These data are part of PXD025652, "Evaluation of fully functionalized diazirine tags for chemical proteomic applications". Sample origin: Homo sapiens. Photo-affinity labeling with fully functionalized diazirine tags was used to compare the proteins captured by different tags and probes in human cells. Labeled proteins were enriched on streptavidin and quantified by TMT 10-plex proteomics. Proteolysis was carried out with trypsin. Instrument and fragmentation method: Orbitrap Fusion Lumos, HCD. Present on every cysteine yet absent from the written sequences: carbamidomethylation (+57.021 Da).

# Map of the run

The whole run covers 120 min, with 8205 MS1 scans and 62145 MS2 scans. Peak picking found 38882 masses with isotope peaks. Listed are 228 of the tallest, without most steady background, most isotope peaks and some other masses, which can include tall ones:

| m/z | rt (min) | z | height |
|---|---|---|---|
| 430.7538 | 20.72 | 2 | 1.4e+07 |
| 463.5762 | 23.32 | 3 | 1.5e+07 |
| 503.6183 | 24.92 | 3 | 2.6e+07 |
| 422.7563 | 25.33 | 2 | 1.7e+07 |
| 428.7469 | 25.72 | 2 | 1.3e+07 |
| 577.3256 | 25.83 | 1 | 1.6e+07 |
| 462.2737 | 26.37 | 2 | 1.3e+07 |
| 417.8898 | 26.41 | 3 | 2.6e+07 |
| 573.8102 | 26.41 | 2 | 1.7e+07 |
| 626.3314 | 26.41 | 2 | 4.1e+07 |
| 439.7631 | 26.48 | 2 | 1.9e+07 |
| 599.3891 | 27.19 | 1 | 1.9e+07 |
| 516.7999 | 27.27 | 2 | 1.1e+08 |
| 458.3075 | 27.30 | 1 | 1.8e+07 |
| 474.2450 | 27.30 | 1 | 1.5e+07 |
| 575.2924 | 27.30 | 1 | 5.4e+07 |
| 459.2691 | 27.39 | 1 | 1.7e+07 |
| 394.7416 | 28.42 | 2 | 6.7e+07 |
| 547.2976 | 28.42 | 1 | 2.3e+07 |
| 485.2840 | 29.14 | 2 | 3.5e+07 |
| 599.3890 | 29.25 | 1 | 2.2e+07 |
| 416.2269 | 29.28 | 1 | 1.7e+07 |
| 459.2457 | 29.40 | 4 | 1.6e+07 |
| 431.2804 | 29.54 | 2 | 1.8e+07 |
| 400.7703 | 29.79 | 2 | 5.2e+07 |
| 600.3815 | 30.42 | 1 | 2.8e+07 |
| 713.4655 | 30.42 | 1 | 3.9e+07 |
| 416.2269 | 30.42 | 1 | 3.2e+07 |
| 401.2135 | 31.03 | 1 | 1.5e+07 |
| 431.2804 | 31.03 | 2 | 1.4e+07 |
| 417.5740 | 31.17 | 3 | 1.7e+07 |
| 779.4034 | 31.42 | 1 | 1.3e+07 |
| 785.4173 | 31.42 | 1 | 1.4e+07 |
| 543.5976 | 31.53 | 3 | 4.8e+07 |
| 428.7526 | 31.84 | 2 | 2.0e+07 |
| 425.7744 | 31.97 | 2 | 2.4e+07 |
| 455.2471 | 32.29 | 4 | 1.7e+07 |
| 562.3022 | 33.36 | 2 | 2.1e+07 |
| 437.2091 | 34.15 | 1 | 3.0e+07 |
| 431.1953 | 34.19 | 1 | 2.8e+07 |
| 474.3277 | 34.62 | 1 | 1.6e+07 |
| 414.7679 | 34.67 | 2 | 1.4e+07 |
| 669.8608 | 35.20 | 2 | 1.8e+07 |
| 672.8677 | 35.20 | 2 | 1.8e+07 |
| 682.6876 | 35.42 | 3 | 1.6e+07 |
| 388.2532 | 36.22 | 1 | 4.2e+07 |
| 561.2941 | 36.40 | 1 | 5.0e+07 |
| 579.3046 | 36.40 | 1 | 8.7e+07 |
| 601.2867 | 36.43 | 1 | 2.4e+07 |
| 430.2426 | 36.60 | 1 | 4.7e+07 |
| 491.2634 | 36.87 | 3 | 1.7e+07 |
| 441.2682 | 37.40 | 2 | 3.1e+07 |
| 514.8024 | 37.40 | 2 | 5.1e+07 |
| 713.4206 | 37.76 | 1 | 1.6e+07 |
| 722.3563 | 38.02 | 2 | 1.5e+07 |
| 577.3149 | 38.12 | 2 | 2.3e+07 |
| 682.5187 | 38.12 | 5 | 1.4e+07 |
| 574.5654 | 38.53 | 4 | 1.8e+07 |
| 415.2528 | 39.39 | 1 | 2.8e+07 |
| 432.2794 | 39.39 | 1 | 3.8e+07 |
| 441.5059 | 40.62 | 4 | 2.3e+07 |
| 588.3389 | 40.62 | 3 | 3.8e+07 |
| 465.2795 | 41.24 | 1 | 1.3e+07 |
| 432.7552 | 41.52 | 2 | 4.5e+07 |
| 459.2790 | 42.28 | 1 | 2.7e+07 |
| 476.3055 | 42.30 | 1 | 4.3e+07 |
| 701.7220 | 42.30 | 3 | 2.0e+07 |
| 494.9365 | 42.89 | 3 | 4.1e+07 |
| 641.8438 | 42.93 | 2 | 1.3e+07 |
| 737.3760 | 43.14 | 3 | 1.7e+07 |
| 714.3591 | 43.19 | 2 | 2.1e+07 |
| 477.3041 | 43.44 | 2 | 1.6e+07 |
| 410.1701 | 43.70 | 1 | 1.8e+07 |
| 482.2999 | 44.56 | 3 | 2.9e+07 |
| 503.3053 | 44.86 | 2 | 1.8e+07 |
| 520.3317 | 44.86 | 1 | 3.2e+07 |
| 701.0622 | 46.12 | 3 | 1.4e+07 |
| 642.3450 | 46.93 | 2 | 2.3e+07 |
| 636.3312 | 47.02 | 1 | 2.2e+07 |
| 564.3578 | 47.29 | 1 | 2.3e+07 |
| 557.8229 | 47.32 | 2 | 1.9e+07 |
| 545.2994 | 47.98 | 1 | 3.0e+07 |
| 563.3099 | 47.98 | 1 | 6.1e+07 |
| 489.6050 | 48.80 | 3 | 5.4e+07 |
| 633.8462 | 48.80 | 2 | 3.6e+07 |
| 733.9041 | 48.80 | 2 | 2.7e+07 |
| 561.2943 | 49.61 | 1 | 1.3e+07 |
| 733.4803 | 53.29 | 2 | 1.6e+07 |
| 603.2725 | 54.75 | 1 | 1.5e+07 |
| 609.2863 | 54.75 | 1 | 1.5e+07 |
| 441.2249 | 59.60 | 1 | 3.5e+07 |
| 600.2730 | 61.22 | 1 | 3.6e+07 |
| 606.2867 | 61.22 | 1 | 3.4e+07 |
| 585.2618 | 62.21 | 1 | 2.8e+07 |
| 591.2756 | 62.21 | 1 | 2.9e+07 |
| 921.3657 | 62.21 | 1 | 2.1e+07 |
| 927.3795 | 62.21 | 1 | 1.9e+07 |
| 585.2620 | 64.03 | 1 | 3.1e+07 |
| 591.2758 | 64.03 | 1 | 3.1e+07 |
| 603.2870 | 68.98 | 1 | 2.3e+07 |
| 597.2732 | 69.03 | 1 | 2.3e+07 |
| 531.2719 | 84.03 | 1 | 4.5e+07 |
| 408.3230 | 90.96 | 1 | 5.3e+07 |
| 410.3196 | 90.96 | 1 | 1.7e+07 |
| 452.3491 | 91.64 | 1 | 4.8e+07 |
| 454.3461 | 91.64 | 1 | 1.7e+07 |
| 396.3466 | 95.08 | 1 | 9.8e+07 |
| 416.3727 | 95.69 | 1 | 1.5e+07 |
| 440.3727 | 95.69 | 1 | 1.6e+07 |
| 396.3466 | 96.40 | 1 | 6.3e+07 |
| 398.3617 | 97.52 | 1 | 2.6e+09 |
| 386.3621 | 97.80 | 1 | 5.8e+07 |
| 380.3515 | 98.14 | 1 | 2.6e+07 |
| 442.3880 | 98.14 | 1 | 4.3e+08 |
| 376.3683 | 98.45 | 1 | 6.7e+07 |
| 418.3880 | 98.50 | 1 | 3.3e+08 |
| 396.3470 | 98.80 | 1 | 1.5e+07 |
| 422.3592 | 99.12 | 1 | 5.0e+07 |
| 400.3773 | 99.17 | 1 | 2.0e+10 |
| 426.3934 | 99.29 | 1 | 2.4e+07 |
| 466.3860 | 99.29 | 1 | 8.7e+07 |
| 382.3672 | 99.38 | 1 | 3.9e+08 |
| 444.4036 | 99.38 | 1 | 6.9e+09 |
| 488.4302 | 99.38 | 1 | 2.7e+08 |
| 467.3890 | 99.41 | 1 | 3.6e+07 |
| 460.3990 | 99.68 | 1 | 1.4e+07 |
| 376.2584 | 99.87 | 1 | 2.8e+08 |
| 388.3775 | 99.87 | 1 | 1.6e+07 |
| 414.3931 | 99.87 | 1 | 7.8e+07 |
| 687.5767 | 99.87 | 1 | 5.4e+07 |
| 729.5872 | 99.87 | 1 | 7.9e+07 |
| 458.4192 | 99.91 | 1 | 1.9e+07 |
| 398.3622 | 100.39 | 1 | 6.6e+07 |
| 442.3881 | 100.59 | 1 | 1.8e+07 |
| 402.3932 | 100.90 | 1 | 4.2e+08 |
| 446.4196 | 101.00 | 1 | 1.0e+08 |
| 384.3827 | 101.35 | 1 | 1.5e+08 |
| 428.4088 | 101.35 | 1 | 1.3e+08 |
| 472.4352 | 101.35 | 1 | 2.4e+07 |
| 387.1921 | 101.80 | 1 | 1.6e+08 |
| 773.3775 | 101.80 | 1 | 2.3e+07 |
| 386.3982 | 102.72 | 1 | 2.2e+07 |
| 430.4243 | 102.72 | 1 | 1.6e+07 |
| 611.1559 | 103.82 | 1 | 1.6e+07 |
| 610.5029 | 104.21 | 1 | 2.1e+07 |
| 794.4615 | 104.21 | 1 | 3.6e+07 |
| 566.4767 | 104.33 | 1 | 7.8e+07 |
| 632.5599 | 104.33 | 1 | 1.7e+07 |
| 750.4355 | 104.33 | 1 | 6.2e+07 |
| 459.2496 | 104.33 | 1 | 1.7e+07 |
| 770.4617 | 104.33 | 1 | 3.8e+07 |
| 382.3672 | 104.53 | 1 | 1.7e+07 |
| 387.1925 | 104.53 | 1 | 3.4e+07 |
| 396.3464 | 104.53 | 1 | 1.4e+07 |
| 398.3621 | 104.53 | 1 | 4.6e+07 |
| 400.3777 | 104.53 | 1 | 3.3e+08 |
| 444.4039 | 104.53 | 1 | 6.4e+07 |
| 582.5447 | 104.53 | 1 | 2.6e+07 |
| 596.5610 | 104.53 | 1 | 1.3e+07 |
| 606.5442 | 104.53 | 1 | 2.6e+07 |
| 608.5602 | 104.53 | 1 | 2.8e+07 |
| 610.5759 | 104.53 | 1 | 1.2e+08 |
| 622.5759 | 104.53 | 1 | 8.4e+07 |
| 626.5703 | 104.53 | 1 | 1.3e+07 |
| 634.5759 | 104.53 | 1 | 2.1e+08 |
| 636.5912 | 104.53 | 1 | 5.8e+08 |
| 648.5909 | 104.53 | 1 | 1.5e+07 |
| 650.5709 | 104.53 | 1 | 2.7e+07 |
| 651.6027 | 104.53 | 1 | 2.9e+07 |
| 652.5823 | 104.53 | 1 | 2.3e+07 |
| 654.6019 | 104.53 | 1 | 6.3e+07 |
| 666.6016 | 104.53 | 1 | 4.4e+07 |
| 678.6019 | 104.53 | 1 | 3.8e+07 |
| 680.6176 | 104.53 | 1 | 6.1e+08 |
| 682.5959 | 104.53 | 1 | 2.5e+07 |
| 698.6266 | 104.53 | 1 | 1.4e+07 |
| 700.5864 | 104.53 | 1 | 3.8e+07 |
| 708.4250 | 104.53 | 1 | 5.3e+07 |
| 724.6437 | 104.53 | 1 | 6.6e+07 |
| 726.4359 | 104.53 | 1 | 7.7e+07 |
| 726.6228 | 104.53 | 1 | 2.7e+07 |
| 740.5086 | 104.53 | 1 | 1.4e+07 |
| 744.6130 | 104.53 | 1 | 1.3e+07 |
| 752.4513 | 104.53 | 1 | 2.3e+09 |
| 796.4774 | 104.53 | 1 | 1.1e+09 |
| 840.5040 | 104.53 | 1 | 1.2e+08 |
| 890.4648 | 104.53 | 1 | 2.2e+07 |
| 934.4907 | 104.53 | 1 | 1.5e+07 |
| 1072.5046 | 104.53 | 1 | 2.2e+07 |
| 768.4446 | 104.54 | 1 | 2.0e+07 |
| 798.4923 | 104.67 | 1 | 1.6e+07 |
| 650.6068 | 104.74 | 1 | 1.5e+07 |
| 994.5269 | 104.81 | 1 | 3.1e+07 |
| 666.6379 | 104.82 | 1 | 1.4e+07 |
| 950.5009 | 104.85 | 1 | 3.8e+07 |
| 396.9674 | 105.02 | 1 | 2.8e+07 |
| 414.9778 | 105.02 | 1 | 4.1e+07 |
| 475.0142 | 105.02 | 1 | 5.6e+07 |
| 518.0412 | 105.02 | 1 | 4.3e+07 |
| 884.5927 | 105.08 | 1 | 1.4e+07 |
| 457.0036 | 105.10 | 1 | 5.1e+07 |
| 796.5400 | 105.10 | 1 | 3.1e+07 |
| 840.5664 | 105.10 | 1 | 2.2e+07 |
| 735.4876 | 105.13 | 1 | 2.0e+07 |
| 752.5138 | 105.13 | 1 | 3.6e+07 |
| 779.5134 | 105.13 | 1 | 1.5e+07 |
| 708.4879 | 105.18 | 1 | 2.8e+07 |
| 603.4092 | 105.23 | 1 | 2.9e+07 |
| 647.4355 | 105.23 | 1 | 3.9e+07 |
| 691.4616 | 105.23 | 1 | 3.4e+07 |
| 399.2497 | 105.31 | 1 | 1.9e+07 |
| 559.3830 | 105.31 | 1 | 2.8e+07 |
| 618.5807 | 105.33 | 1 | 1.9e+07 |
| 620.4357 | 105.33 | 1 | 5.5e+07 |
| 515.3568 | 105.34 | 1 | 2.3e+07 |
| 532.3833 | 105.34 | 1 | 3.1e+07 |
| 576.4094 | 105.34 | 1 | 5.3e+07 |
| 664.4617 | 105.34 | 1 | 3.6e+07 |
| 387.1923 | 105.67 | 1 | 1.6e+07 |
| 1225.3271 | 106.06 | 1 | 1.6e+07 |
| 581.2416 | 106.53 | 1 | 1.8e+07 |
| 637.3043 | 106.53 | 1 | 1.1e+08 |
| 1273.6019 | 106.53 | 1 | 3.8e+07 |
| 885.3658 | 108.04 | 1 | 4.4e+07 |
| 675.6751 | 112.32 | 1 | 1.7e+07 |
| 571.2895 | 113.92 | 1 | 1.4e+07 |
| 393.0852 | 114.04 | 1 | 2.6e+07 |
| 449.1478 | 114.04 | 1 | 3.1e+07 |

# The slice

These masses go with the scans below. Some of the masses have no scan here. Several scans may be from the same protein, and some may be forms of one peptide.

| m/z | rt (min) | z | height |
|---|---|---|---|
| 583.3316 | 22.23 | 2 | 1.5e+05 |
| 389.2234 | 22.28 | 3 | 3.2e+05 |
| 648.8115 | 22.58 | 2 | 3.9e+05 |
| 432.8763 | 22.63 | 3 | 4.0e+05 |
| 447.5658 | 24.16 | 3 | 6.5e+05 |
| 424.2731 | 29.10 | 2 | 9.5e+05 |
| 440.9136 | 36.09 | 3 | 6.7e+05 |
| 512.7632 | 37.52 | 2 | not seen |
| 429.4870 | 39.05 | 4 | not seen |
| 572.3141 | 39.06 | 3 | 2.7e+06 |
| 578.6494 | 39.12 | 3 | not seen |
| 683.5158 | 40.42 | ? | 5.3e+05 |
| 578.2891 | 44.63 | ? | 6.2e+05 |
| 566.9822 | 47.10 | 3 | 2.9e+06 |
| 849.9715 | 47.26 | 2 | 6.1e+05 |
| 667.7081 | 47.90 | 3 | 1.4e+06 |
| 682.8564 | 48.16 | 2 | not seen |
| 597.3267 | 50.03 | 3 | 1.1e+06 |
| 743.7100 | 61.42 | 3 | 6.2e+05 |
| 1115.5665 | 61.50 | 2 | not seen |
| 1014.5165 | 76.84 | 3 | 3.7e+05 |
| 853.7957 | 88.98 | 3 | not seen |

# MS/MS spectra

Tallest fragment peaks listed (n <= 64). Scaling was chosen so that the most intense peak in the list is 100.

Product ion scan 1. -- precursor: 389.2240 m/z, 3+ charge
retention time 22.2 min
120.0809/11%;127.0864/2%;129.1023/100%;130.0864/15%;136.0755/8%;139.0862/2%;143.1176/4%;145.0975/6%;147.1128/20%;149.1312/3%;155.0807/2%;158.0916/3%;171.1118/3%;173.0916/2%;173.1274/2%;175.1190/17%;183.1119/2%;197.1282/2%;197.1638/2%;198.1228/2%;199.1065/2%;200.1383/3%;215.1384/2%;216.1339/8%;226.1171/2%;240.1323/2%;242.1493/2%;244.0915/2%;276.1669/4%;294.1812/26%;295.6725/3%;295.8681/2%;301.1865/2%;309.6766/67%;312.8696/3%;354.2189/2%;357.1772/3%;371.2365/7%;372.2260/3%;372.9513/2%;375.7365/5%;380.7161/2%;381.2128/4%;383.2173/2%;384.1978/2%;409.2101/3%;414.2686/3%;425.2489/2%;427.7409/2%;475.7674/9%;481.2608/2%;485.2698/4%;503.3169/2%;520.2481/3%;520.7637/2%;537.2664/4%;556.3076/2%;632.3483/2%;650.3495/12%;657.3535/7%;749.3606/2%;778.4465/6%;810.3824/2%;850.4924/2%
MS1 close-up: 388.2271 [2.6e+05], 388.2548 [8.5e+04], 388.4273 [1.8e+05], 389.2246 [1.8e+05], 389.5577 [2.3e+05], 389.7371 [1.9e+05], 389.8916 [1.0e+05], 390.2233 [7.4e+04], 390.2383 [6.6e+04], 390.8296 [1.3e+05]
Possible identities:
* SKTAKLQDFK, firm
Source protein: Serine hydroxymethyltransferase, mitochondrial (SHMT2, P34897)
Assignments:
- Imm-F, 120.0809
- y(1)-H2O, 129.1023
- y(1)-NH3, 130.0864
- y(1), 147.1128
- b(2)-H2O, 198.1228
- b(2)-NH3, 199.1065
- b(2), 216.1339
- y(2), 294.1812
- internal-KTA, 301.1865
- internal-LQD, 357.1772
- y(6)-NH3++, 381.2128
- p-H2O+++, 383.2173
- y(3), 409.2101
- internal-TAKL, 414.2686
- y(7)++, 425.2489
- b(8)-H2O++, 427.7409
- y(8)++, 475.7674
- internal-KLQD, 485.2698
- y(4), 537.2664
- y(5), 650.3495
- y(6), 778.4465

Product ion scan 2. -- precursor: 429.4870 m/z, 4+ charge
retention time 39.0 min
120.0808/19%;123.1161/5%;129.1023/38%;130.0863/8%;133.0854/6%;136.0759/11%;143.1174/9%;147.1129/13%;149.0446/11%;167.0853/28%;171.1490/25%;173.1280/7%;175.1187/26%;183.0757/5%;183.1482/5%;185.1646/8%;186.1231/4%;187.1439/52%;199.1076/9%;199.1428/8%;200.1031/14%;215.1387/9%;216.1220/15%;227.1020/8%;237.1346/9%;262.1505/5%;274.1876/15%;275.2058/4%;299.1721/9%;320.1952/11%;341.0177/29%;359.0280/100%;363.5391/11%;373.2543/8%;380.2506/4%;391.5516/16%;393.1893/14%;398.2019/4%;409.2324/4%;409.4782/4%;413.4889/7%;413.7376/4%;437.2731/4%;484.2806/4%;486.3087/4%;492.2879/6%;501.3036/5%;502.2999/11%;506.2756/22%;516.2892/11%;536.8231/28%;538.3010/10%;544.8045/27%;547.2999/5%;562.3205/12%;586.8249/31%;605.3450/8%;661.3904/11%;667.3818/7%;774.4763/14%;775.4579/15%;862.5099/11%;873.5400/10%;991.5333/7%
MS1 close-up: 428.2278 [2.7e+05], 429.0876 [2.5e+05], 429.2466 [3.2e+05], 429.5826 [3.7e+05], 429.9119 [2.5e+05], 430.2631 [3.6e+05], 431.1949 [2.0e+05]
Possible identities:
* HVVFGKVLEGM[Oxidation]EVVR, good
Source protein: Peptidyl-prolyl cis-trans isomerase B (PPIB, P23284)
Assignments:
- Imm-F, 120.0808
- y(1), 175.1187
- b(2), 237.1346
- y(2), 274.1876
- y(3), 373.2543
- p-CH4SO++++, 413.4889
- p-CH4SO++++ iso1, 413.7376
- y(4), 502.2999

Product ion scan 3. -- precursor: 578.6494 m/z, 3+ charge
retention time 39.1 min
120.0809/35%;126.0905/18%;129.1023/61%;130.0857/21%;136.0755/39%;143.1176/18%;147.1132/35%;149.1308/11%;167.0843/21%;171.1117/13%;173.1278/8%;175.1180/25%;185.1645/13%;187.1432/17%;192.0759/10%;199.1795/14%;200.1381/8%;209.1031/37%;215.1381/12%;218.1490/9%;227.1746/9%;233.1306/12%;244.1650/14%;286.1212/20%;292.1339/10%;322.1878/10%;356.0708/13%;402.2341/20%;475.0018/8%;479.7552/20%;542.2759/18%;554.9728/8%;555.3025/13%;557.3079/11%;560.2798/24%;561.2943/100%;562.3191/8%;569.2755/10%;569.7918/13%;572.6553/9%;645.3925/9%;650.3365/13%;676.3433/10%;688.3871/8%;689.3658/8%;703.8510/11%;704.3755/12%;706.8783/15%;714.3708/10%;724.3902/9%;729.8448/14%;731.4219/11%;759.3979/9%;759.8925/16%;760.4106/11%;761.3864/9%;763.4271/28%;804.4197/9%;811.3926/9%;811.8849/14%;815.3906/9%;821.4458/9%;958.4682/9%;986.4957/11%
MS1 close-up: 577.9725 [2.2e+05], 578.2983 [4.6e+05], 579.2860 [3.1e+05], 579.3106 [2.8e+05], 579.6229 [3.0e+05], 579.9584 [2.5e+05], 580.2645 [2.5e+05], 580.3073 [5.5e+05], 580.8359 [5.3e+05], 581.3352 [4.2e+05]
Possible identities:
* AHLLADM[Oxidation]AHISGLVAAK, good
Source protein: Serine hydroxymethyltransferase, mitochondrial (SHMT2, P34897)
Assignments:
- y(1)-H2O, 129.1023
- y(1)-NH3, 130.0857
- y(1), 147.1132
- y(2)-H2O, 200.1381
- b(2), 209.1031
- y(2), 218.1490
- b(3), 322.1878
- y(16)+++, 554.9728
- y(16)+++ iso1, 555.3025
- y(11)++, 557.3079
- p-H2O+++, 572.6553
- y(7), 645.3925
- y(13)++, 650.3365
- b(7)-CH4SO, 704.3755
- y(14)++, 706.8783
- b(14)-H2O++, 714.3708
- y(15)-CH4SO++, 731.4219
- y(15)++, 763.4271
- b(9)-H2O, 958.4682

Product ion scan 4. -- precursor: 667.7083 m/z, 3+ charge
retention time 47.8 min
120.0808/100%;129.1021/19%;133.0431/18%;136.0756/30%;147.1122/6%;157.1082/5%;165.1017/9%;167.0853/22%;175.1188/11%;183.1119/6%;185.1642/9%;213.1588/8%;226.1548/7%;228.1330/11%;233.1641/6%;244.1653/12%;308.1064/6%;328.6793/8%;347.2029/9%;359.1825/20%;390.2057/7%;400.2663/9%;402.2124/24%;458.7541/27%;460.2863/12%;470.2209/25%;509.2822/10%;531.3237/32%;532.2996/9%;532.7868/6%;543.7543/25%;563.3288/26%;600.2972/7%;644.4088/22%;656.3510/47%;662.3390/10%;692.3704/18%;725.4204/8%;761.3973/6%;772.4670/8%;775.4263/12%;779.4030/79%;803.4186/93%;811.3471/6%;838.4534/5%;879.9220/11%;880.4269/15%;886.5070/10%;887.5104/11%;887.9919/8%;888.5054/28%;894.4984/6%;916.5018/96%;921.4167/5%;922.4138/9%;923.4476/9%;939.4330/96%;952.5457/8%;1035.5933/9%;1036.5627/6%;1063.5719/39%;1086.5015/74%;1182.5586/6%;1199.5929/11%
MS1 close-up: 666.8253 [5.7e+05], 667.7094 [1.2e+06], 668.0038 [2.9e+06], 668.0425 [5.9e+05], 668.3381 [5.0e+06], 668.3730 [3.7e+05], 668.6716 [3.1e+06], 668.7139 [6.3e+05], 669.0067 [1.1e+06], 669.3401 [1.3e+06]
Possible identities:
* LNPKTGLIDYNQLALTAR, good
Source protein: Serine hydroxymethyltransferase, mitochondrial (SHMT2, P34897)
Assignments:
- Imm-Y, 136.0756
- y(1)-H2O, 157.1082
- y(3)-H2O++, 165.1017
- y(1), 175.1188
- b(2), 228.1330
- y(3), 347.2029
- y(4), 460.2863
- y(5), 531.3237
- y(6), 644.4088
- y(7), 772.4670
- y(8), 886.5070
- y(8) iso1, 887.5104
- b(9), 952.5457
Another precursor seems to contribute: RPPSAFFLFCSEYRPK, charge 3, m/z 668.00; its peaks: y(1) 147.1122, y(2) 244.1653, y(3) 400.2663, b(5) 509.2822, y(4) 563.3288, b(6) 656.3510, y(5) 692.3704, y(6) 779.4030, b(7) 803.4186, b(8) 916.5018, y(7) 939.4330, b(9) 1063.5719, y(8) 1086.5015, y(9) 1199.5929

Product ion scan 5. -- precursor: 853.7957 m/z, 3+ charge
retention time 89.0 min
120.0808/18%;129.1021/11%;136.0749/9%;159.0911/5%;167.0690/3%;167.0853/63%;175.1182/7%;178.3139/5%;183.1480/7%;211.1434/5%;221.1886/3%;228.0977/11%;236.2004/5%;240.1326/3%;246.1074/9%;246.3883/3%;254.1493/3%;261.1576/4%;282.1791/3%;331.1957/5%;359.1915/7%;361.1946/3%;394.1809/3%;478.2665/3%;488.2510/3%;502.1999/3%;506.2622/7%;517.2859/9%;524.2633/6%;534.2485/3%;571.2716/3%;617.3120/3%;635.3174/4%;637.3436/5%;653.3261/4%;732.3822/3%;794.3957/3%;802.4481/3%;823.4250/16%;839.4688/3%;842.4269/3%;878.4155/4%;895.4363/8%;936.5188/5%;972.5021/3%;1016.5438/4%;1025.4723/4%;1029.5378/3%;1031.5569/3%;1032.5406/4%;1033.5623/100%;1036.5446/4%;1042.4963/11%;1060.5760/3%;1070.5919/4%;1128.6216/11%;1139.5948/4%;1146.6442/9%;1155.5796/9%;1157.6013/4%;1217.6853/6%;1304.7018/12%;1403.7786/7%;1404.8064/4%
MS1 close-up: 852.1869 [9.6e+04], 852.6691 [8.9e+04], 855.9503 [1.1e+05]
Possible identities:
* SSALFFGNAFIVSAIPIWLYWR with an M+1 precursor, firm
Source protein: Translocon-associated protein subunit gamma (SSR3, Q9UNL2)
Assignments:
- Imm-F, 120.0808
- Imm-Y, 136.0749
- Imm-W, 159.0911
- y(1), 175.1182
- internal-IP-CO, 183.1480
- internal-IP, 211.1434
- b(3)-H2O, 228.0977
- b(3), 246.1074
- internal-LF, 261.1576
- internal-AIP, 282.1791
- a(4), 331.1957
- b(4), 359.1915
- y(2), 361.1946
- a(5), 478.2665
- b(5)-H2O, 488.2510
- b(5), 506.2622
- y(7)++, 517.2859
- y(3), 524.2633
- b(6)-H2O, 635.3174
- y(4), 637.3436
- b(6), 653.3261
- y(5), 823.4250
- b(9)-NH3, 878.4155
- b(9), 895.4363
- y(6), 936.5188
- y(7)-NH3, 1016.5438
- b(10)-NH3, 1025.4723
- y(7), 1033.5623
- b(10), 1042.4963
- y(8), 1146.6442
- b(11), 1155.5796
- y(9), 1217.6853
- y(10), 1304.7018
- y(11), 1403.7786

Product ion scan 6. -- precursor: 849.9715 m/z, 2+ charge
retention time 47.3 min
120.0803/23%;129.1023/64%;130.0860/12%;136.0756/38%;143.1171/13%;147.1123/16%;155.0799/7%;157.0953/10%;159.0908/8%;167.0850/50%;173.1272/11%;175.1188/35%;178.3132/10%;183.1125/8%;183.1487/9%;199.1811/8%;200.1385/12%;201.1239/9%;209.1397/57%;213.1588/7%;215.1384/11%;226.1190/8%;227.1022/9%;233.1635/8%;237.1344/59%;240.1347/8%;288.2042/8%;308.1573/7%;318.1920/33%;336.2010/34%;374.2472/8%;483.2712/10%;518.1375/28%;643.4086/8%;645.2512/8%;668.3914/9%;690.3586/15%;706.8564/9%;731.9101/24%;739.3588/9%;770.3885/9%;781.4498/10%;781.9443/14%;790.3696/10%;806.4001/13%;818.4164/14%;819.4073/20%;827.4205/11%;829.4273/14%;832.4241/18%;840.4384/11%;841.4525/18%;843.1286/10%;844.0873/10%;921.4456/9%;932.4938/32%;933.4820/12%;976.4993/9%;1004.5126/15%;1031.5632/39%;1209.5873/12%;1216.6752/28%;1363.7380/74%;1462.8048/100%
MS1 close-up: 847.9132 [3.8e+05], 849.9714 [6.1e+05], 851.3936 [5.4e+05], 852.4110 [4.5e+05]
Possible identities:
* HVVFGKVLEGMEVVR, firm
Source protein: Peptidyl-prolyl cis-trans isomerase B (PPIB, P23284)
Assignments:
- Imm-F, 120.0803
- y(1), 175.1188
- a(2), 209.1397
- internal-VL, 213.1588
- b(2), 237.1344
- b(3)-H2O, 318.1920
- b(3), 336.2010
- b(4), 483.2712
- b(6), 668.3914
- y(6), 690.3586
- y(13)++, 731.9101
- y(14)++, 781.4498
- y(14)++ iso1, 781.9443
- y(7), 819.4073
- p-NH3++, 841.4525
- y(8), 932.4938
- y(9), 1031.5632
- y(11), 1216.6752
- y(12), 1363.7380
- y(13), 1462.8048

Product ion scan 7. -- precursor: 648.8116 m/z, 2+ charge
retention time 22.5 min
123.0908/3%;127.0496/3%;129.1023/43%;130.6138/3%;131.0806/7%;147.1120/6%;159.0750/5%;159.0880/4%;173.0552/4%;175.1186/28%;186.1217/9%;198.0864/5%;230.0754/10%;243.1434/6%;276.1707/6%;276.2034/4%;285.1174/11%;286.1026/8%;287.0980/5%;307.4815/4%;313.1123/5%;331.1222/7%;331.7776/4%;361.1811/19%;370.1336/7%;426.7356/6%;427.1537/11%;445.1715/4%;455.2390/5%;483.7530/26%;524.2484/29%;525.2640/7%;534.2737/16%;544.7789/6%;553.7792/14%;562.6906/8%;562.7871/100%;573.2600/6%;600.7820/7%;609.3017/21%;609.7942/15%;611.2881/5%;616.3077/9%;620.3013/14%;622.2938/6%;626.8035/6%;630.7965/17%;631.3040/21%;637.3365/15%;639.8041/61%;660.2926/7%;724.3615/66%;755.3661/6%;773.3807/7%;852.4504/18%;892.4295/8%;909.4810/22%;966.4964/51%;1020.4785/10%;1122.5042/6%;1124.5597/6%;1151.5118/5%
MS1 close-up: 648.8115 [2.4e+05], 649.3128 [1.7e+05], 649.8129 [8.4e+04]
Possible identities:
* GDGTGGKSIYGER, firm
Source protein: Peptidyl-prolyl cis-trans isomerase B (PPIB, P23284)
Assignments:
- internal-GT-CO, 131.0806
- internal-GT, 159.0750
- b(2), 173.0552
- y(1), 175.1186
- internal-GK, 186.1217
- b(3), 230.0754
- internal-GGK, 243.1434
- b(4)-H2O, 313.1123
- b(4), 331.1222
- y(3), 361.1811
- b(5)-H2O, 370.1336
- y(7)++, 426.7356
- b(6)-H2O, 427.1537
- b(6), 445.1715
- y(8)++, 455.2390
- y(9)++, 483.7530
- y(4), 524.2484
- y(10)-H2O++, 525.2640
- y(10)++, 534.2737
- y(11)-H2O++, 553.7792
- y(11)++, 562.7871
- b(7), 573.2600
- y(12)-H2O++, 611.2881
- y(12)++, 620.3013
- y(5), 637.3365
- p-H2O++, 639.8041
- b(8), 660.2926
- y(6), 724.3615
- b(9)-H2O, 755.3661
- b(9), 773.3807
- y(7), 852.4504
- y(8), 909.4810
- y(9), 966.4964
- b(12), 1122.5042
- y(11), 1124.5597

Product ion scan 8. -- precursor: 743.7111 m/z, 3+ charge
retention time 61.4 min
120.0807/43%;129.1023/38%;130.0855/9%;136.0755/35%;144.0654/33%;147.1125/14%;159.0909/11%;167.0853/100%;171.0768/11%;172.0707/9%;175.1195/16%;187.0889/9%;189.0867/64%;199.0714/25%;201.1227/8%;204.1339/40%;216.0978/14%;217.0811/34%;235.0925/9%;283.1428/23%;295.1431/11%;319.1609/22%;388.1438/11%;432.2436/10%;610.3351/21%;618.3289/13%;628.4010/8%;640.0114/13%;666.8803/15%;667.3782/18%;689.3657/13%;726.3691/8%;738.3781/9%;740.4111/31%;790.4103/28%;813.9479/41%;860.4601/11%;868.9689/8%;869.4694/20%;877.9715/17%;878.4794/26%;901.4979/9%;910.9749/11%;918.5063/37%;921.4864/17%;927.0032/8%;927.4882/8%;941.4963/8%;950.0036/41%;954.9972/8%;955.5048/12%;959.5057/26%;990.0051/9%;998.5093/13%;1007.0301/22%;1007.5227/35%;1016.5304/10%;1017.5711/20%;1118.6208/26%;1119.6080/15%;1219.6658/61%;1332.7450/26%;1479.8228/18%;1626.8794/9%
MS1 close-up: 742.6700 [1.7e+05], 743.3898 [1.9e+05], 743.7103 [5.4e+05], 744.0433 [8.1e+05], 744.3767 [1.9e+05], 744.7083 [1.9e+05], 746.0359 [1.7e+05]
Possible identities:
* DTNGSQFFITTVKTAWLDGK, firm
Source protein: Peptidyl-prolyl cis-trans isomerase B (PPIB, P23284)
Assignments:
- Imm-F, 120.0807
- y(1)-H2O, 129.1023
- y(1)-NH3, 130.0855
- y(1), 147.1125
- Imm-W, 159.0909
- internal-NG, 172.0707
- a(2), 189.0867
- b(2)-H2O, 199.0714
- internal-TV, 201.1227
- y(2), 204.1339
- internal-TN, 216.0978
- b(2), 217.0811
- internal-FF, 295.1431
- y(3), 319.1609
- b(4), 388.1438
- y(4), 432.2436
- y(11)++, 610.3351
- y(5), 618.3289
- y(12)++, 666.8803
- y(12)++ iso1, 667.3782
- y(6), 689.3657
- y(13)++, 740.4111
- y(7), 790.4103
- y(14)++, 813.9479
- y(15)-H2O++, 868.9689
- y(15)-NH3++, 869.4694
- y(15)++, 877.9715
- y(15)++ iso1, 878.4794
- y(8), 918.5063
- y(16)++, 921.4864
- y(17)-NH3++, 941.4963
- y(17)++, 950.0036
- y(18)-NH3++, 998.5093
- y(18)++, 1007.0301
- y(9), 1017.5711
- y(10), 1118.6208
- y(11), 1219.6658
- y(12), 1332.7450
- y(13), 1479.8228
- y(14), 1626.8794

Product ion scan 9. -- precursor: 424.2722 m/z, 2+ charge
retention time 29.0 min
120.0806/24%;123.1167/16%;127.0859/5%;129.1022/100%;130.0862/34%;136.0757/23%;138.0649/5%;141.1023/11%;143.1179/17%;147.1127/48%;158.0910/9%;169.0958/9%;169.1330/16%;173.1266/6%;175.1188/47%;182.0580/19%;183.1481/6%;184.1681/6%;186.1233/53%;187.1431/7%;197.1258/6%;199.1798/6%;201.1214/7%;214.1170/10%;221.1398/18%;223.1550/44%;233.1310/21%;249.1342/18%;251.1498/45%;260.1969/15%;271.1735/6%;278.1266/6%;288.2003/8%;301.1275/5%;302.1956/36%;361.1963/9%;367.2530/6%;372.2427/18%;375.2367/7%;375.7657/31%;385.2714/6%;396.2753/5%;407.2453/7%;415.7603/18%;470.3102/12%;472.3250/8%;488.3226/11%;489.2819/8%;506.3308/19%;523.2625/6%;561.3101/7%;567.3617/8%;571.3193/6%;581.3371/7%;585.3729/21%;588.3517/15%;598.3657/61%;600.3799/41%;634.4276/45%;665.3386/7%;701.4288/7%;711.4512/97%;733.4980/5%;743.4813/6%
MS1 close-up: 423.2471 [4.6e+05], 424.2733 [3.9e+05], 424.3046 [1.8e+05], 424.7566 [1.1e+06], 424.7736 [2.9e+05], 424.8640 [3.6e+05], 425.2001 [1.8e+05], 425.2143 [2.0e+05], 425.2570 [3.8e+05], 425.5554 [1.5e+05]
Possible identities:
* NVKFVLK, firm
Source protein: Translocon-associated protein subunit gamma (SSR3, Q9UNL2)
Assignments:
- Imm-F, 120.0806
- y(1)-H2O, 129.1022
- y(1)-NH3, 130.0862
- y(1), 147.1127
- a(2), 186.1233
- b(2), 214.1170
- y(2), 260.1969
- y(6)++, 367.2530
- internal-VKF, 375.2367
- p-NH3++, 415.7603
- y(4)-H2O, 488.3226
- b(4), 489.2819
- y(4), 506.3308
- b(5)-NH3, 571.3193
- b(5), 588.3517
- y(5), 634.4276
- b(6), 701.4288
- y(6), 733.4980

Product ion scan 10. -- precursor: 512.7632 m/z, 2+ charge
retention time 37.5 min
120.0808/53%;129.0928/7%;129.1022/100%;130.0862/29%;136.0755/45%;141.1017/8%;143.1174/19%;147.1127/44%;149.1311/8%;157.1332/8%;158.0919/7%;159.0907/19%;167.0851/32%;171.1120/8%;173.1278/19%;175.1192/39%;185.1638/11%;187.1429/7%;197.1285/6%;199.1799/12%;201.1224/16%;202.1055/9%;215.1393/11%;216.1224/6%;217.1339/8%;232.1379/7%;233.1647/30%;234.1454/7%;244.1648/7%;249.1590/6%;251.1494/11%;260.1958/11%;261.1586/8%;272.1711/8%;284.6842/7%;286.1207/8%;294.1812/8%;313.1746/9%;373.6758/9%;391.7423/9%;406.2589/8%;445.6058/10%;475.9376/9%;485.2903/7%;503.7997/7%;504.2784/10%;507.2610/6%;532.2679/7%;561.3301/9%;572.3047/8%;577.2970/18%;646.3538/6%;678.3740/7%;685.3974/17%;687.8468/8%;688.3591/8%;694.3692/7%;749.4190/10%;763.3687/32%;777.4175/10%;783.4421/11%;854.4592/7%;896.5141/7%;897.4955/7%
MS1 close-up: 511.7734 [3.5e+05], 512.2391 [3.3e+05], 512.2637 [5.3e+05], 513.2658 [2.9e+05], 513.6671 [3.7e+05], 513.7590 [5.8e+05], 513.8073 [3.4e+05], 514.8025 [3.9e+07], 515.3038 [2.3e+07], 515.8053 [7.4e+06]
Possible identities: no peptide assigned

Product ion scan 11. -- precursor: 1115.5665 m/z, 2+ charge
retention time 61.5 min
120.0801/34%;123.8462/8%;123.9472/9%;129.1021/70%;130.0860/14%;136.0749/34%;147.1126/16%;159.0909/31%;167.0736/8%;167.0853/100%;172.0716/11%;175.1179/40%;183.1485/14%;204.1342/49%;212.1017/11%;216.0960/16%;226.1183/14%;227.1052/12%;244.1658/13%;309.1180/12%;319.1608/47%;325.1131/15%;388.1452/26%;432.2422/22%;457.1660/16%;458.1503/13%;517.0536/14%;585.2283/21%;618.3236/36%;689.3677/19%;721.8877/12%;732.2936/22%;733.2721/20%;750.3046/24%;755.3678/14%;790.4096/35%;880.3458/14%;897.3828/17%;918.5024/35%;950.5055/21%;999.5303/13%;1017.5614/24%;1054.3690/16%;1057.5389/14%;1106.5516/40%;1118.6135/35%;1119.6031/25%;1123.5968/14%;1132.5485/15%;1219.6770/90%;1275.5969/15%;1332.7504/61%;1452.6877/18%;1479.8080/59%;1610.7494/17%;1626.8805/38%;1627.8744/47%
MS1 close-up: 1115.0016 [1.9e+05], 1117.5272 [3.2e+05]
Possible identities:
* DTNGSQFFITTVKTAWLDGK with an M+1 precursor, firm
Source protein: Peptidyl-prolyl cis-trans isomerase B (PPIB, P23284)
Assignments:
- Imm-F, 120.0801
- y(1)-H2O, 129.1021
- y(1)-NH3, 130.0860
- y(1), 147.1126
- Imm-W, 159.0909
- internal-NG, 172.0716
- y(2), 204.1342
- internal-TN, 216.0960
- y(3), 319.1608
- b(4), 388.1452
- y(4), 432.2422
- b(5)-H2O, 457.1660
- b(5)-NH3, 458.1503
- b(6)-H2O, 585.2283
- y(5), 618.3236
- y(6), 689.3677
- b(7)-H2O, 732.2936
- b(7)-NH3, 733.2721
- b(7), 750.3046
- y(7), 790.4096
- b(8)-NH3, 880.3458
- b(8), 897.3828
- y(8), 918.5024
- y(9), 1017.5614
- y(19)++, 1057.5389
- p-NH3++, 1106.5516
- y(10), 1118.6135
- y(11), 1219.6770
- y(12), 1332.7504
- y(13), 1479.8080
- y(14), 1626.8805
- y(14) iso1, 1627.8744

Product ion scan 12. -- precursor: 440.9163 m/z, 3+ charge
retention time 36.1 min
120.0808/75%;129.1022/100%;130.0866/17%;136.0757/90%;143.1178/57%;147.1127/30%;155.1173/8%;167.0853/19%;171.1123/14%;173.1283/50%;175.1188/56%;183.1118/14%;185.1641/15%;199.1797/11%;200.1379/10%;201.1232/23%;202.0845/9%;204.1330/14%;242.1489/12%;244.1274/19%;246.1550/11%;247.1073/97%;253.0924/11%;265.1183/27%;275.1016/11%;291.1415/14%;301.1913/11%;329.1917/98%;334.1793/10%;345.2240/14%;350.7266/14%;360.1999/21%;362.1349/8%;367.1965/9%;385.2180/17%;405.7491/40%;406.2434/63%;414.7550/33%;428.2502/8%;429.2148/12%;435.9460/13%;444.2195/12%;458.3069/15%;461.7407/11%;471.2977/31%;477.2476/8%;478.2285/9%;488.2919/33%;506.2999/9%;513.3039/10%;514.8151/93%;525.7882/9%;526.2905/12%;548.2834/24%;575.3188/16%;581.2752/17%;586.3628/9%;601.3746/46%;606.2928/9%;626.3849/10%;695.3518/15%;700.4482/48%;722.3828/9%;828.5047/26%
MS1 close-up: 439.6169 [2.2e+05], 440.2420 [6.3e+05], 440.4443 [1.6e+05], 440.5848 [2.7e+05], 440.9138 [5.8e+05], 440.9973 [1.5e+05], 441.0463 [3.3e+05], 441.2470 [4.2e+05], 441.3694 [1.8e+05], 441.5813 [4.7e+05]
Possible identities:
* EYSLQVLKNAR, good
Source protein: Serine hydroxymethyltransferase, mitochondrial (SHMT2, P34897)
Assignments:
- Imm-Y, 136.0757
- y(1), 175.1188
- y(2), 246.1550
- a(2), 265.1183
- b(2)-H2O, 275.1016
- y(5)++, 301.1913
- y(6)++, 350.7266
- y(3), 360.1999
- b(3)-H2O, 362.1349
- y(7)-NH3++, 406.2434
- y(7)++, 414.7550
- internal-SLQV, 428.2502
- y(8)++, 471.2977
- y(4), 488.2919
- y(9)-NH3++, 506.2999
- y(9)++, 514.8151
- y(5), 601.3746
- y(6), 700.4482
- y(7), 828.5047
Another precursor seems to contribute: GIVKDIIHDPGR, charge 3, m/z 440.58; its peaks: b(2) 171.1123, y(3) 329.1917, y(4) 444.2195, b(5) 513.3039, y(5) 581.2752, b(6) 626.3849

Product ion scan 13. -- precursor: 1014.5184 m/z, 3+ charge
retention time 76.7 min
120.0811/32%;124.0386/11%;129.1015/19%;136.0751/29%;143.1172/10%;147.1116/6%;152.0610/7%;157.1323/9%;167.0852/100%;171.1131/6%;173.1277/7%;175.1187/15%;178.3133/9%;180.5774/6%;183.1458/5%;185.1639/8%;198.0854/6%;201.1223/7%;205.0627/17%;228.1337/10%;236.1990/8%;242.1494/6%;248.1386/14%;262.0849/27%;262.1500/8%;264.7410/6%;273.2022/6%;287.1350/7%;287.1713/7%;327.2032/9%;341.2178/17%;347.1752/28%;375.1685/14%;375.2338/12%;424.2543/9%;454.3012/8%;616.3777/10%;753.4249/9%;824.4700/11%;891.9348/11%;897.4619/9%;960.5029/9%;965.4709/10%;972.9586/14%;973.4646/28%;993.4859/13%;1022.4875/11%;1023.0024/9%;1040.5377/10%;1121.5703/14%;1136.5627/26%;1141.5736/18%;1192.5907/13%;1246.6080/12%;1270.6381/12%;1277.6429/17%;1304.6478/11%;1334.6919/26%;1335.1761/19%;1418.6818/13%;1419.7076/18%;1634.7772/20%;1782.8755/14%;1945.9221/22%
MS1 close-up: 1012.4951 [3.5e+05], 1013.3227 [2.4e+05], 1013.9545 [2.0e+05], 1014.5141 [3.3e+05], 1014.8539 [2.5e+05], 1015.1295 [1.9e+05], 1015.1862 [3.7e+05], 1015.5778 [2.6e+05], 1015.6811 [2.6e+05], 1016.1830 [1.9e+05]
Possible identities:
* GM[Oxidation]GILGLINLVYFSENYTSEAHQILSR, firm
Source protein: ELMO domain-containing protein 2 (ELMOD2, Q8IZ81)
Assignments:
- Imm-F, 120.0811
- Imm-Y, 136.0751
- y(1), 175.1187
- b(3)-CH4SO, 198.0854
- b(2), 205.0627
- b(3), 262.0849
- y(2), 262.1500
- internal-NLV, 327.2032
- internal-LIN, 341.2178
- a(4), 347.1752
- b(4), 375.1685
- y(3), 375.2338
- b(5)-CH4SO, 424.2543
- internal-LINL, 454.3012
- y(5), 616.3777
- y(6), 753.4249
- y(7), 824.4700
- y(16)++, 972.9586
- y(16)++ iso1, 973.4646
- y(17)++, 1022.4875
- y(9), 1040.5377
- y(10), 1141.5736
- y(20)++, 1192.5907
- y(11), 1304.6478
- y(12), 1418.6818
- y(14), 1634.7772

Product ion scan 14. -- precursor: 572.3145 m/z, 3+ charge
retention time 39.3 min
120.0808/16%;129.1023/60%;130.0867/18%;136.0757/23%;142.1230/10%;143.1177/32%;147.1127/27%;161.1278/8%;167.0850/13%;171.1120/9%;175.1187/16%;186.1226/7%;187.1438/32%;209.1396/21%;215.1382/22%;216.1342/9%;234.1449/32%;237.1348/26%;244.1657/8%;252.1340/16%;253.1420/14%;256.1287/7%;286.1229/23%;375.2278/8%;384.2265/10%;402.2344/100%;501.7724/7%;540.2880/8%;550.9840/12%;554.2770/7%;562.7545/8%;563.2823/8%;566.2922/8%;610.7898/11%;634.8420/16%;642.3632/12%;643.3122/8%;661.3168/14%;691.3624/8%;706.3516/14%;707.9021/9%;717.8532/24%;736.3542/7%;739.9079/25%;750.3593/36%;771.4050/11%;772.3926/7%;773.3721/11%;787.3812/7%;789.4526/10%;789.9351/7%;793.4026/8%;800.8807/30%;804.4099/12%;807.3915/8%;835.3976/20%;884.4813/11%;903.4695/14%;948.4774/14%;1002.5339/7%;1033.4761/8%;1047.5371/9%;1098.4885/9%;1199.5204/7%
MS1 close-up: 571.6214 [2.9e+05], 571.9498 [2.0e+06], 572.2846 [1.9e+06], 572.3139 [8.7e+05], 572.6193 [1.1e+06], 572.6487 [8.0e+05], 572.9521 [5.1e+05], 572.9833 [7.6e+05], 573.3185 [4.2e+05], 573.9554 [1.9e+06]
Relative to scan 6, the neutral mass is about 15.99 Da heavier. Recurring here: that scan's b(2) and y(1). Moved by the same mass, divided by the ion's charge: scan 6's y(6) to 706.3516, y(7) to 835.3976, y(8) to 948.4774, y(9) to 1047.5371, y(13)++ to 739.9079.
Possible identities:
* HVVFGKVLEGM[Oxidation]EVVR, firm
Source protein: Peptidyl-prolyl cis-trans isomerase B (PPIB, P23284)
Assignments:
- Imm-F, 120.0808
- y(1), 175.1187
- a(2), 209.1396
- b(2), 237.1348
- b(7)-H2O++, 375.2278
- b(7)++, 384.2265
- b(5), 540.2880
- p-CH4SO+++, 550.9840
- y(6), 706.3516
- y(13)-CH4SO++, 707.9021
- y(13)++, 739.9079
- y(14)++, 789.4526
- y(7), 835.3976
- y(8)-CH4SO, 884.4813
- y(8), 948.4774
- y(9), 1047.5371

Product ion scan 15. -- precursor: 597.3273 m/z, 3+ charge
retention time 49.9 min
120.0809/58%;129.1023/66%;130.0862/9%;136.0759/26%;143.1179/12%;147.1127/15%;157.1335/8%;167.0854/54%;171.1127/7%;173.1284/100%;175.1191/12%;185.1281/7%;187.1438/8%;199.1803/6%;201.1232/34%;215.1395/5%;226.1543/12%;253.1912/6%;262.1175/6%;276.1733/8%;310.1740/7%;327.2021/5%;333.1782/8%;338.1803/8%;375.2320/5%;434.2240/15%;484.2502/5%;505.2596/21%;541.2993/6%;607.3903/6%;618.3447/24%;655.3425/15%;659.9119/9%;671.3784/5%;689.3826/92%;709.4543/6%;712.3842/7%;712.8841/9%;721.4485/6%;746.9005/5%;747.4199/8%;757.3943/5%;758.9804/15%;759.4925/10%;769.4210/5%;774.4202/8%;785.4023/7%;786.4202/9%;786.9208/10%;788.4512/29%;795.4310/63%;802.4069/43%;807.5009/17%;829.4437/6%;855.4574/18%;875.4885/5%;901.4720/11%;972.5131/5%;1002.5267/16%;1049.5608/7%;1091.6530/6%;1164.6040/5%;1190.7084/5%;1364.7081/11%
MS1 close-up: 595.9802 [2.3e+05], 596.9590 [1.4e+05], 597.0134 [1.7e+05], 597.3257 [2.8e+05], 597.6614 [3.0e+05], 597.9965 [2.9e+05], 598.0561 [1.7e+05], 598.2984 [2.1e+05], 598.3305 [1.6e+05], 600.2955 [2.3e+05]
Possible identities:
* TVPKTVDNFVALATGEK, firm
Source protein: Peptidyl-prolyl cis-trans isomerase B (PPIB, P23284)
Assignments:
- Imm-F, 120.0809
- y(1)-H2O, 129.1023
- y(1)-NH3, 130.0862
- internal-VA-CO, 143.1179
- y(1), 147.1127
- internal-AL-CO, 157.1335
- internal-VA, 171.1127
- a(2), 173.1284
- internal-AL, 185.1281
- b(2), 201.1232
- internal-PK, 226.1543
- internal-NF, 262.1175
- internal-PKT, 327.2021
- y(3), 333.1782
- y(4), 434.2240
- y(5), 505.2596
- internal-PKTVD, 541.2993
- y(6), 618.3447
- internal-PKTVDN, 655.3425
- y(7)-H2O, 671.3784
- y(7), 689.3826
- y(14)++, 746.9005
- y(15)-H2O++, 786.4202
- y(15)-NH3++, 786.9208
- y(8), 788.4512
- y(15)++, 795.4310
- b(8), 855.4574
- b(9), 1002.5267
- y(10), 1049.5608
- y(13), 1364.7081

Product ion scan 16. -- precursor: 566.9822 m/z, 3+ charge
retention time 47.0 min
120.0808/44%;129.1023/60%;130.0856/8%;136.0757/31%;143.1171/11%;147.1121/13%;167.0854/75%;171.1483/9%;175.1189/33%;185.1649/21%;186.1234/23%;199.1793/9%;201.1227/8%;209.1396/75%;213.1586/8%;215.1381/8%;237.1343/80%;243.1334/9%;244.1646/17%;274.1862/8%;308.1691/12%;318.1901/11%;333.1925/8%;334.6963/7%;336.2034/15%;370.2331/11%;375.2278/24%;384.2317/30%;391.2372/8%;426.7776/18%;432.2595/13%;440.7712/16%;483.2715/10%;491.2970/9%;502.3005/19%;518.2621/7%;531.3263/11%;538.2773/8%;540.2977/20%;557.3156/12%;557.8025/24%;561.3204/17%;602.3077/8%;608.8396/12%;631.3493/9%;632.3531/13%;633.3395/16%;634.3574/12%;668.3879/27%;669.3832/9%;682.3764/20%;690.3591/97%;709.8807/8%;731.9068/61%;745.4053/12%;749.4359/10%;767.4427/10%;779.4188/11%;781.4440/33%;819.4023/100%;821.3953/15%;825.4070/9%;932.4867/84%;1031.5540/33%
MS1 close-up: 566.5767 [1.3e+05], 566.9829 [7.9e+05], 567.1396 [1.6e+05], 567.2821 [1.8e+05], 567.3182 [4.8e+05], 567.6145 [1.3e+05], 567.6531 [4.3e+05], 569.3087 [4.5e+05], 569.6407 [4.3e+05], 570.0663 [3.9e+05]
The same neutral mass as scan 6, at another charge and at about the same time. Shared peaks include that scan's b(6), y(1), y(6), y(7), y(8), y(9), y(13)++ and y(14)++.
Possible identities:
* HVVFGKVLEGMEVVR, firm
Source protein: Peptidyl-prolyl cis-trans isomerase B (PPIB, P23284)
Assignments:
- Imm-F, 120.0808
- y(1), 175.1189
- internal-VL-CO, 185.1649
- internal-GK, 186.1234
- a(2), 209.1396
- internal-VL, 213.1586
- internal-LE-CO, 215.1381
- b(2), 237.1343
- internal-LE, 243.1334
- y(2), 274.1862
- y(5)-H2O++, 308.1691
- b(3)-H2O, 318.1901
- internal-FGK, 333.1925
- b(6)++, 334.6963
- b(3), 336.2034
- b(7)-H2O++, 375.2278
- b(7)++, 384.2317
- b(8)-NH3++, 432.2595
- b(8)++, 440.7712
- b(4), 483.2715
- y(4), 502.3005
- b(5), 540.2977
- y(11)++, 608.8396
- y(5), 633.3395
- b(6), 668.3879
- y(12)++, 682.3764
- y(6), 690.3591
- y(13)++, 731.9068
- y(14)++, 781.4440
- y(7), 819.4023
- y(8), 932.4867
- y(9), 1031.5540

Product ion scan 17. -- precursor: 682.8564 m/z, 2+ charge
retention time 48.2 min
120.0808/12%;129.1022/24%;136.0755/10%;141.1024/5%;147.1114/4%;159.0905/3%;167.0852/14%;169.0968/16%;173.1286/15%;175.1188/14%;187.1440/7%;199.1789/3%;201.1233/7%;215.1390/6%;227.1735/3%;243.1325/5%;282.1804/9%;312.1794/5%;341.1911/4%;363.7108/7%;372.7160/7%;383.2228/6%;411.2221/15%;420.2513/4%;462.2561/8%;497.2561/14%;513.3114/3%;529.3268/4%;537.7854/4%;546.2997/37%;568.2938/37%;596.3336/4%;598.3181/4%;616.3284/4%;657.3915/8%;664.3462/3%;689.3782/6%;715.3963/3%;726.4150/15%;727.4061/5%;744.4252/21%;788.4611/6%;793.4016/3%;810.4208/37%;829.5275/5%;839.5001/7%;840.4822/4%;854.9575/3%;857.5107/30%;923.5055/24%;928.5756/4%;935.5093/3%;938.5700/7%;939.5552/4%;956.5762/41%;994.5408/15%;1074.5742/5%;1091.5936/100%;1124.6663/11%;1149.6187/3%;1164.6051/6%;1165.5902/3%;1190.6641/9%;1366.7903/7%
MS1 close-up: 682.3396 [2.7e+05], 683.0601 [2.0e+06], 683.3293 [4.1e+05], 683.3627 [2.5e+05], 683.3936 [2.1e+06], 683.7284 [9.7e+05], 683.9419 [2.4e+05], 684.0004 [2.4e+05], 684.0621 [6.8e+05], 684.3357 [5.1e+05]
Compared with scan 15, the neutral mass is about 425.26 Da lighter. Recurring here: scan 15's b(2), y(1), y(7) and y(8).
Possible identities:
* TVDNFVALATGEK, good
Source protein: Peptidyl-prolyl cis-trans isomerase B (PPIB, P23284)
Assignments:
- Imm-F, 120.0808
- y(1)-H2O, 129.1022
- y(1), 147.1114
- a(2), 173.1286
- b(2), 201.1233
- y(7), 689.3782
- y(8), 788.4611
- y(9), 935.5093
- y(11), 1164.6051
Another precursor seems to contribute: KISSIQSIVPALEIANAHR, charge 3, m/z 683.06; its peaks: y(1) 175.1188, y(2) 312.1794, y(4) 497.2561, y(5) 568.2938, b(6) 657.3915, b(7) 744.4252, y(7) 810.4208, b(8) 857.5107, y(8) 923.5055, b(9) 956.5762, y(9) 994.5408, y(10) 1091.5936, b(11) 1124.6663, y(11) 1190.6641, b(13) 1366.7903

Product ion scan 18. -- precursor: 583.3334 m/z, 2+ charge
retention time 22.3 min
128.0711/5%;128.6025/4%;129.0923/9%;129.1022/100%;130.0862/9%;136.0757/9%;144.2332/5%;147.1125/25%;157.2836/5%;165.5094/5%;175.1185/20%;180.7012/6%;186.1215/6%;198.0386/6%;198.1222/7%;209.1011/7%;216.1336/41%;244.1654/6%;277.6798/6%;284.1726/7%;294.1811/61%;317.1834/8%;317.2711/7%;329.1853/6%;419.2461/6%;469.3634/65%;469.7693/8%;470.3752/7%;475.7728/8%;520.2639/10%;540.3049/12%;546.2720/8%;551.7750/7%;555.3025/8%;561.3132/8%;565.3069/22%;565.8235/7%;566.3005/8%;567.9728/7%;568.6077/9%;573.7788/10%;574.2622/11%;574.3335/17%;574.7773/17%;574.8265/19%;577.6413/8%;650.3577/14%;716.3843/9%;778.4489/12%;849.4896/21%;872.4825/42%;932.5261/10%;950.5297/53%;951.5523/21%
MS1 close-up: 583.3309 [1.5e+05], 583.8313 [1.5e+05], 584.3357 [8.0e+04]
Same neutral mass as scan 1, in a different charge state and at about the same time. Recurring here: scan 1's b(2), y(1), y(2), y(5), y(6) and y(8)++.
Possible identities:
* SKTAKLQDFK, firm
Source protein: Serine hydroxymethyltransferase, mitochondrial (SHMT2, P34897)
Assignments:
- y(1)-H2O, 129.1022
- y(1)-NH3, 130.0862
- y(1), 147.1125
- b(2)-H2O, 198.1222
- b(2), 216.1336
- y(2), 294.1811
- b(3), 317.1834
- y(8)++, 475.7728
- p-H2O++, 574.3335
- p-NH3++, 574.8265
- y(5), 650.3577
- y(6), 778.4489
- y(7), 849.4896
- b(8), 872.4825
- y(8)-H2O, 932.5261
- y(8), 950.5297

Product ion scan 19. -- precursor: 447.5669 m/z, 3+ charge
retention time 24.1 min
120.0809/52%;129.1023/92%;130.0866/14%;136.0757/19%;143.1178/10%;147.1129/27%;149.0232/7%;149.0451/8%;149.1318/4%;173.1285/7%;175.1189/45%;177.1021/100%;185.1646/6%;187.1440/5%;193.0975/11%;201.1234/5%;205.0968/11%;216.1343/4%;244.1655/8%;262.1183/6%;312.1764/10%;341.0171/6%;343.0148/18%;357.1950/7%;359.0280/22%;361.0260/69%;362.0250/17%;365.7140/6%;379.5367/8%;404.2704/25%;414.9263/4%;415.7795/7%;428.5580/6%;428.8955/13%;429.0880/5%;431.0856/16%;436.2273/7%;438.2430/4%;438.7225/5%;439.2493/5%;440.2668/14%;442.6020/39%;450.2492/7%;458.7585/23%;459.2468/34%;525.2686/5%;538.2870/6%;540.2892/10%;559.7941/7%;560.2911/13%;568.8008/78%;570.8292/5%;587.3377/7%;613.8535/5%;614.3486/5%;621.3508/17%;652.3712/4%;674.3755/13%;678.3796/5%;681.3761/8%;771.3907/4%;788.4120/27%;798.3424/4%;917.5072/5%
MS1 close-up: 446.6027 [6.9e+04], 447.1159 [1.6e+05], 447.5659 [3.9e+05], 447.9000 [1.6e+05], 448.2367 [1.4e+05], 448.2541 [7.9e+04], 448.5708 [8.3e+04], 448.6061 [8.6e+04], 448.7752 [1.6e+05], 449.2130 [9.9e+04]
Possible identities:
* GFGYKNSKFHR, firm
Source protein: Peptidyl-prolyl cis-trans isomerase B (PPIB, P23284)
Assignments:
- Imm-F, 120.0809
- Imm-Y, 136.0757
- y(1), 175.1189
- a(2), 177.1021
- b(2), 205.0968
- internal-SK, 216.1343
- b(3), 262.1183
- y(2), 312.1764
- y(9)+++, 379.5367
- y(10)+++, 428.5580
- y(7)-NH3++, 450.2492
- y(7)++, 458.7585
- y(3), 459.2468
- y(8)++, 540.2892
- y(9)-H2O++, 559.7941
- y(9)-NH3++, 560.2911
- y(9)++, 568.8008
- y(4), 587.3377
- y(5), 674.3755
- y(6)-NH3, 771.3907
- y(6), 788.4120

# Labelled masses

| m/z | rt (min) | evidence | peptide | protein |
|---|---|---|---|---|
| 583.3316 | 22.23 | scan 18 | SKTAKLQDFK | SHMT2 |
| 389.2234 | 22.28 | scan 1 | SKTAKLQDFK | SHMT2 |
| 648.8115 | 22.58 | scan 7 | GDGTGGKSIYGER | PPIB |
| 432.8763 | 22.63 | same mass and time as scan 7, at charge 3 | GDGTGGKSIYGER | PPIB |
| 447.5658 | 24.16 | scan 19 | GFGYKNSKFHR | PPIB |
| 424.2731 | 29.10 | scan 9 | NVKFVLK | SSR3 |
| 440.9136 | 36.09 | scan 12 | EYSLQVLKNAR | SHMT2 |
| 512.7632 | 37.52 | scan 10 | unknown | - |
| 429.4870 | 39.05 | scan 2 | HVVFGKVLEGM[Oxidation]EVVR | PPIB |
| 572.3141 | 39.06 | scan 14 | HVVFGKVLEGM[Oxidation]EVVR | PPIB |
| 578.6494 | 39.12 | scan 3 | AHLLADM[Oxidation]AHISGLVAAK | SHMT2 |
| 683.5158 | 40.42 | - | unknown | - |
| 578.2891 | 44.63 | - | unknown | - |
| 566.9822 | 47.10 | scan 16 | HVVFGKVLEGMEVVR | PPIB |
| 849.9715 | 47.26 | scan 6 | HVVFGKVLEGMEVVR | PPIB |
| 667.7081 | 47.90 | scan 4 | LNPKTGLIDYNQLALTAR | SHMT2 |
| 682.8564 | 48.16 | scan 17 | TVDNFVALATGEK | PPIB |
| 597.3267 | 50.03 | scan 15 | TVPKTVDNFVALATGEK | PPIB |
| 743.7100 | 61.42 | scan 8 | DTNGSQFFITTVKTAWLDGK | PPIB |
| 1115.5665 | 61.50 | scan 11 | DTNGSQFFITTVKTAWLDGK with an M+1 precursor | PPIB |
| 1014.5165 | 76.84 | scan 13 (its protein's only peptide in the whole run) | GM[Oxidation]GILGLINLVYFSENYTSEAHQILSR | ELMOD2 (rests on one peptide) |
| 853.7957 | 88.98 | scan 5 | SSALFFGNAFIVSAIPIWLYWR with an M+1 precursor | SSR3 |

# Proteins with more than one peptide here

- Scans 1, 3, 4, 12 and 18: 4 peptides of Serine hydroxymethyltransferase, mitochondrial (SHMT2, P34897). These scans cover residues 197-214, 246-262, 349-359 and 460-469 of its 504 residues.
- Scans 2, 6, 7, 8, 11, 14, 15, 16, 17 and 19: 6 peptides of Peptidyl-prolyl cis-trans isomerase B (PPIB, P23284). These scans cover residues 68-95, 110-122 and 146-180 of its 216 residues.
- Scans 5 and 9: 2 peptides of Translocon-associated protein subunit gamma (SSR3, Q9UNL2). These scans cover residues 28-49 and 79-85 of its 185 residues.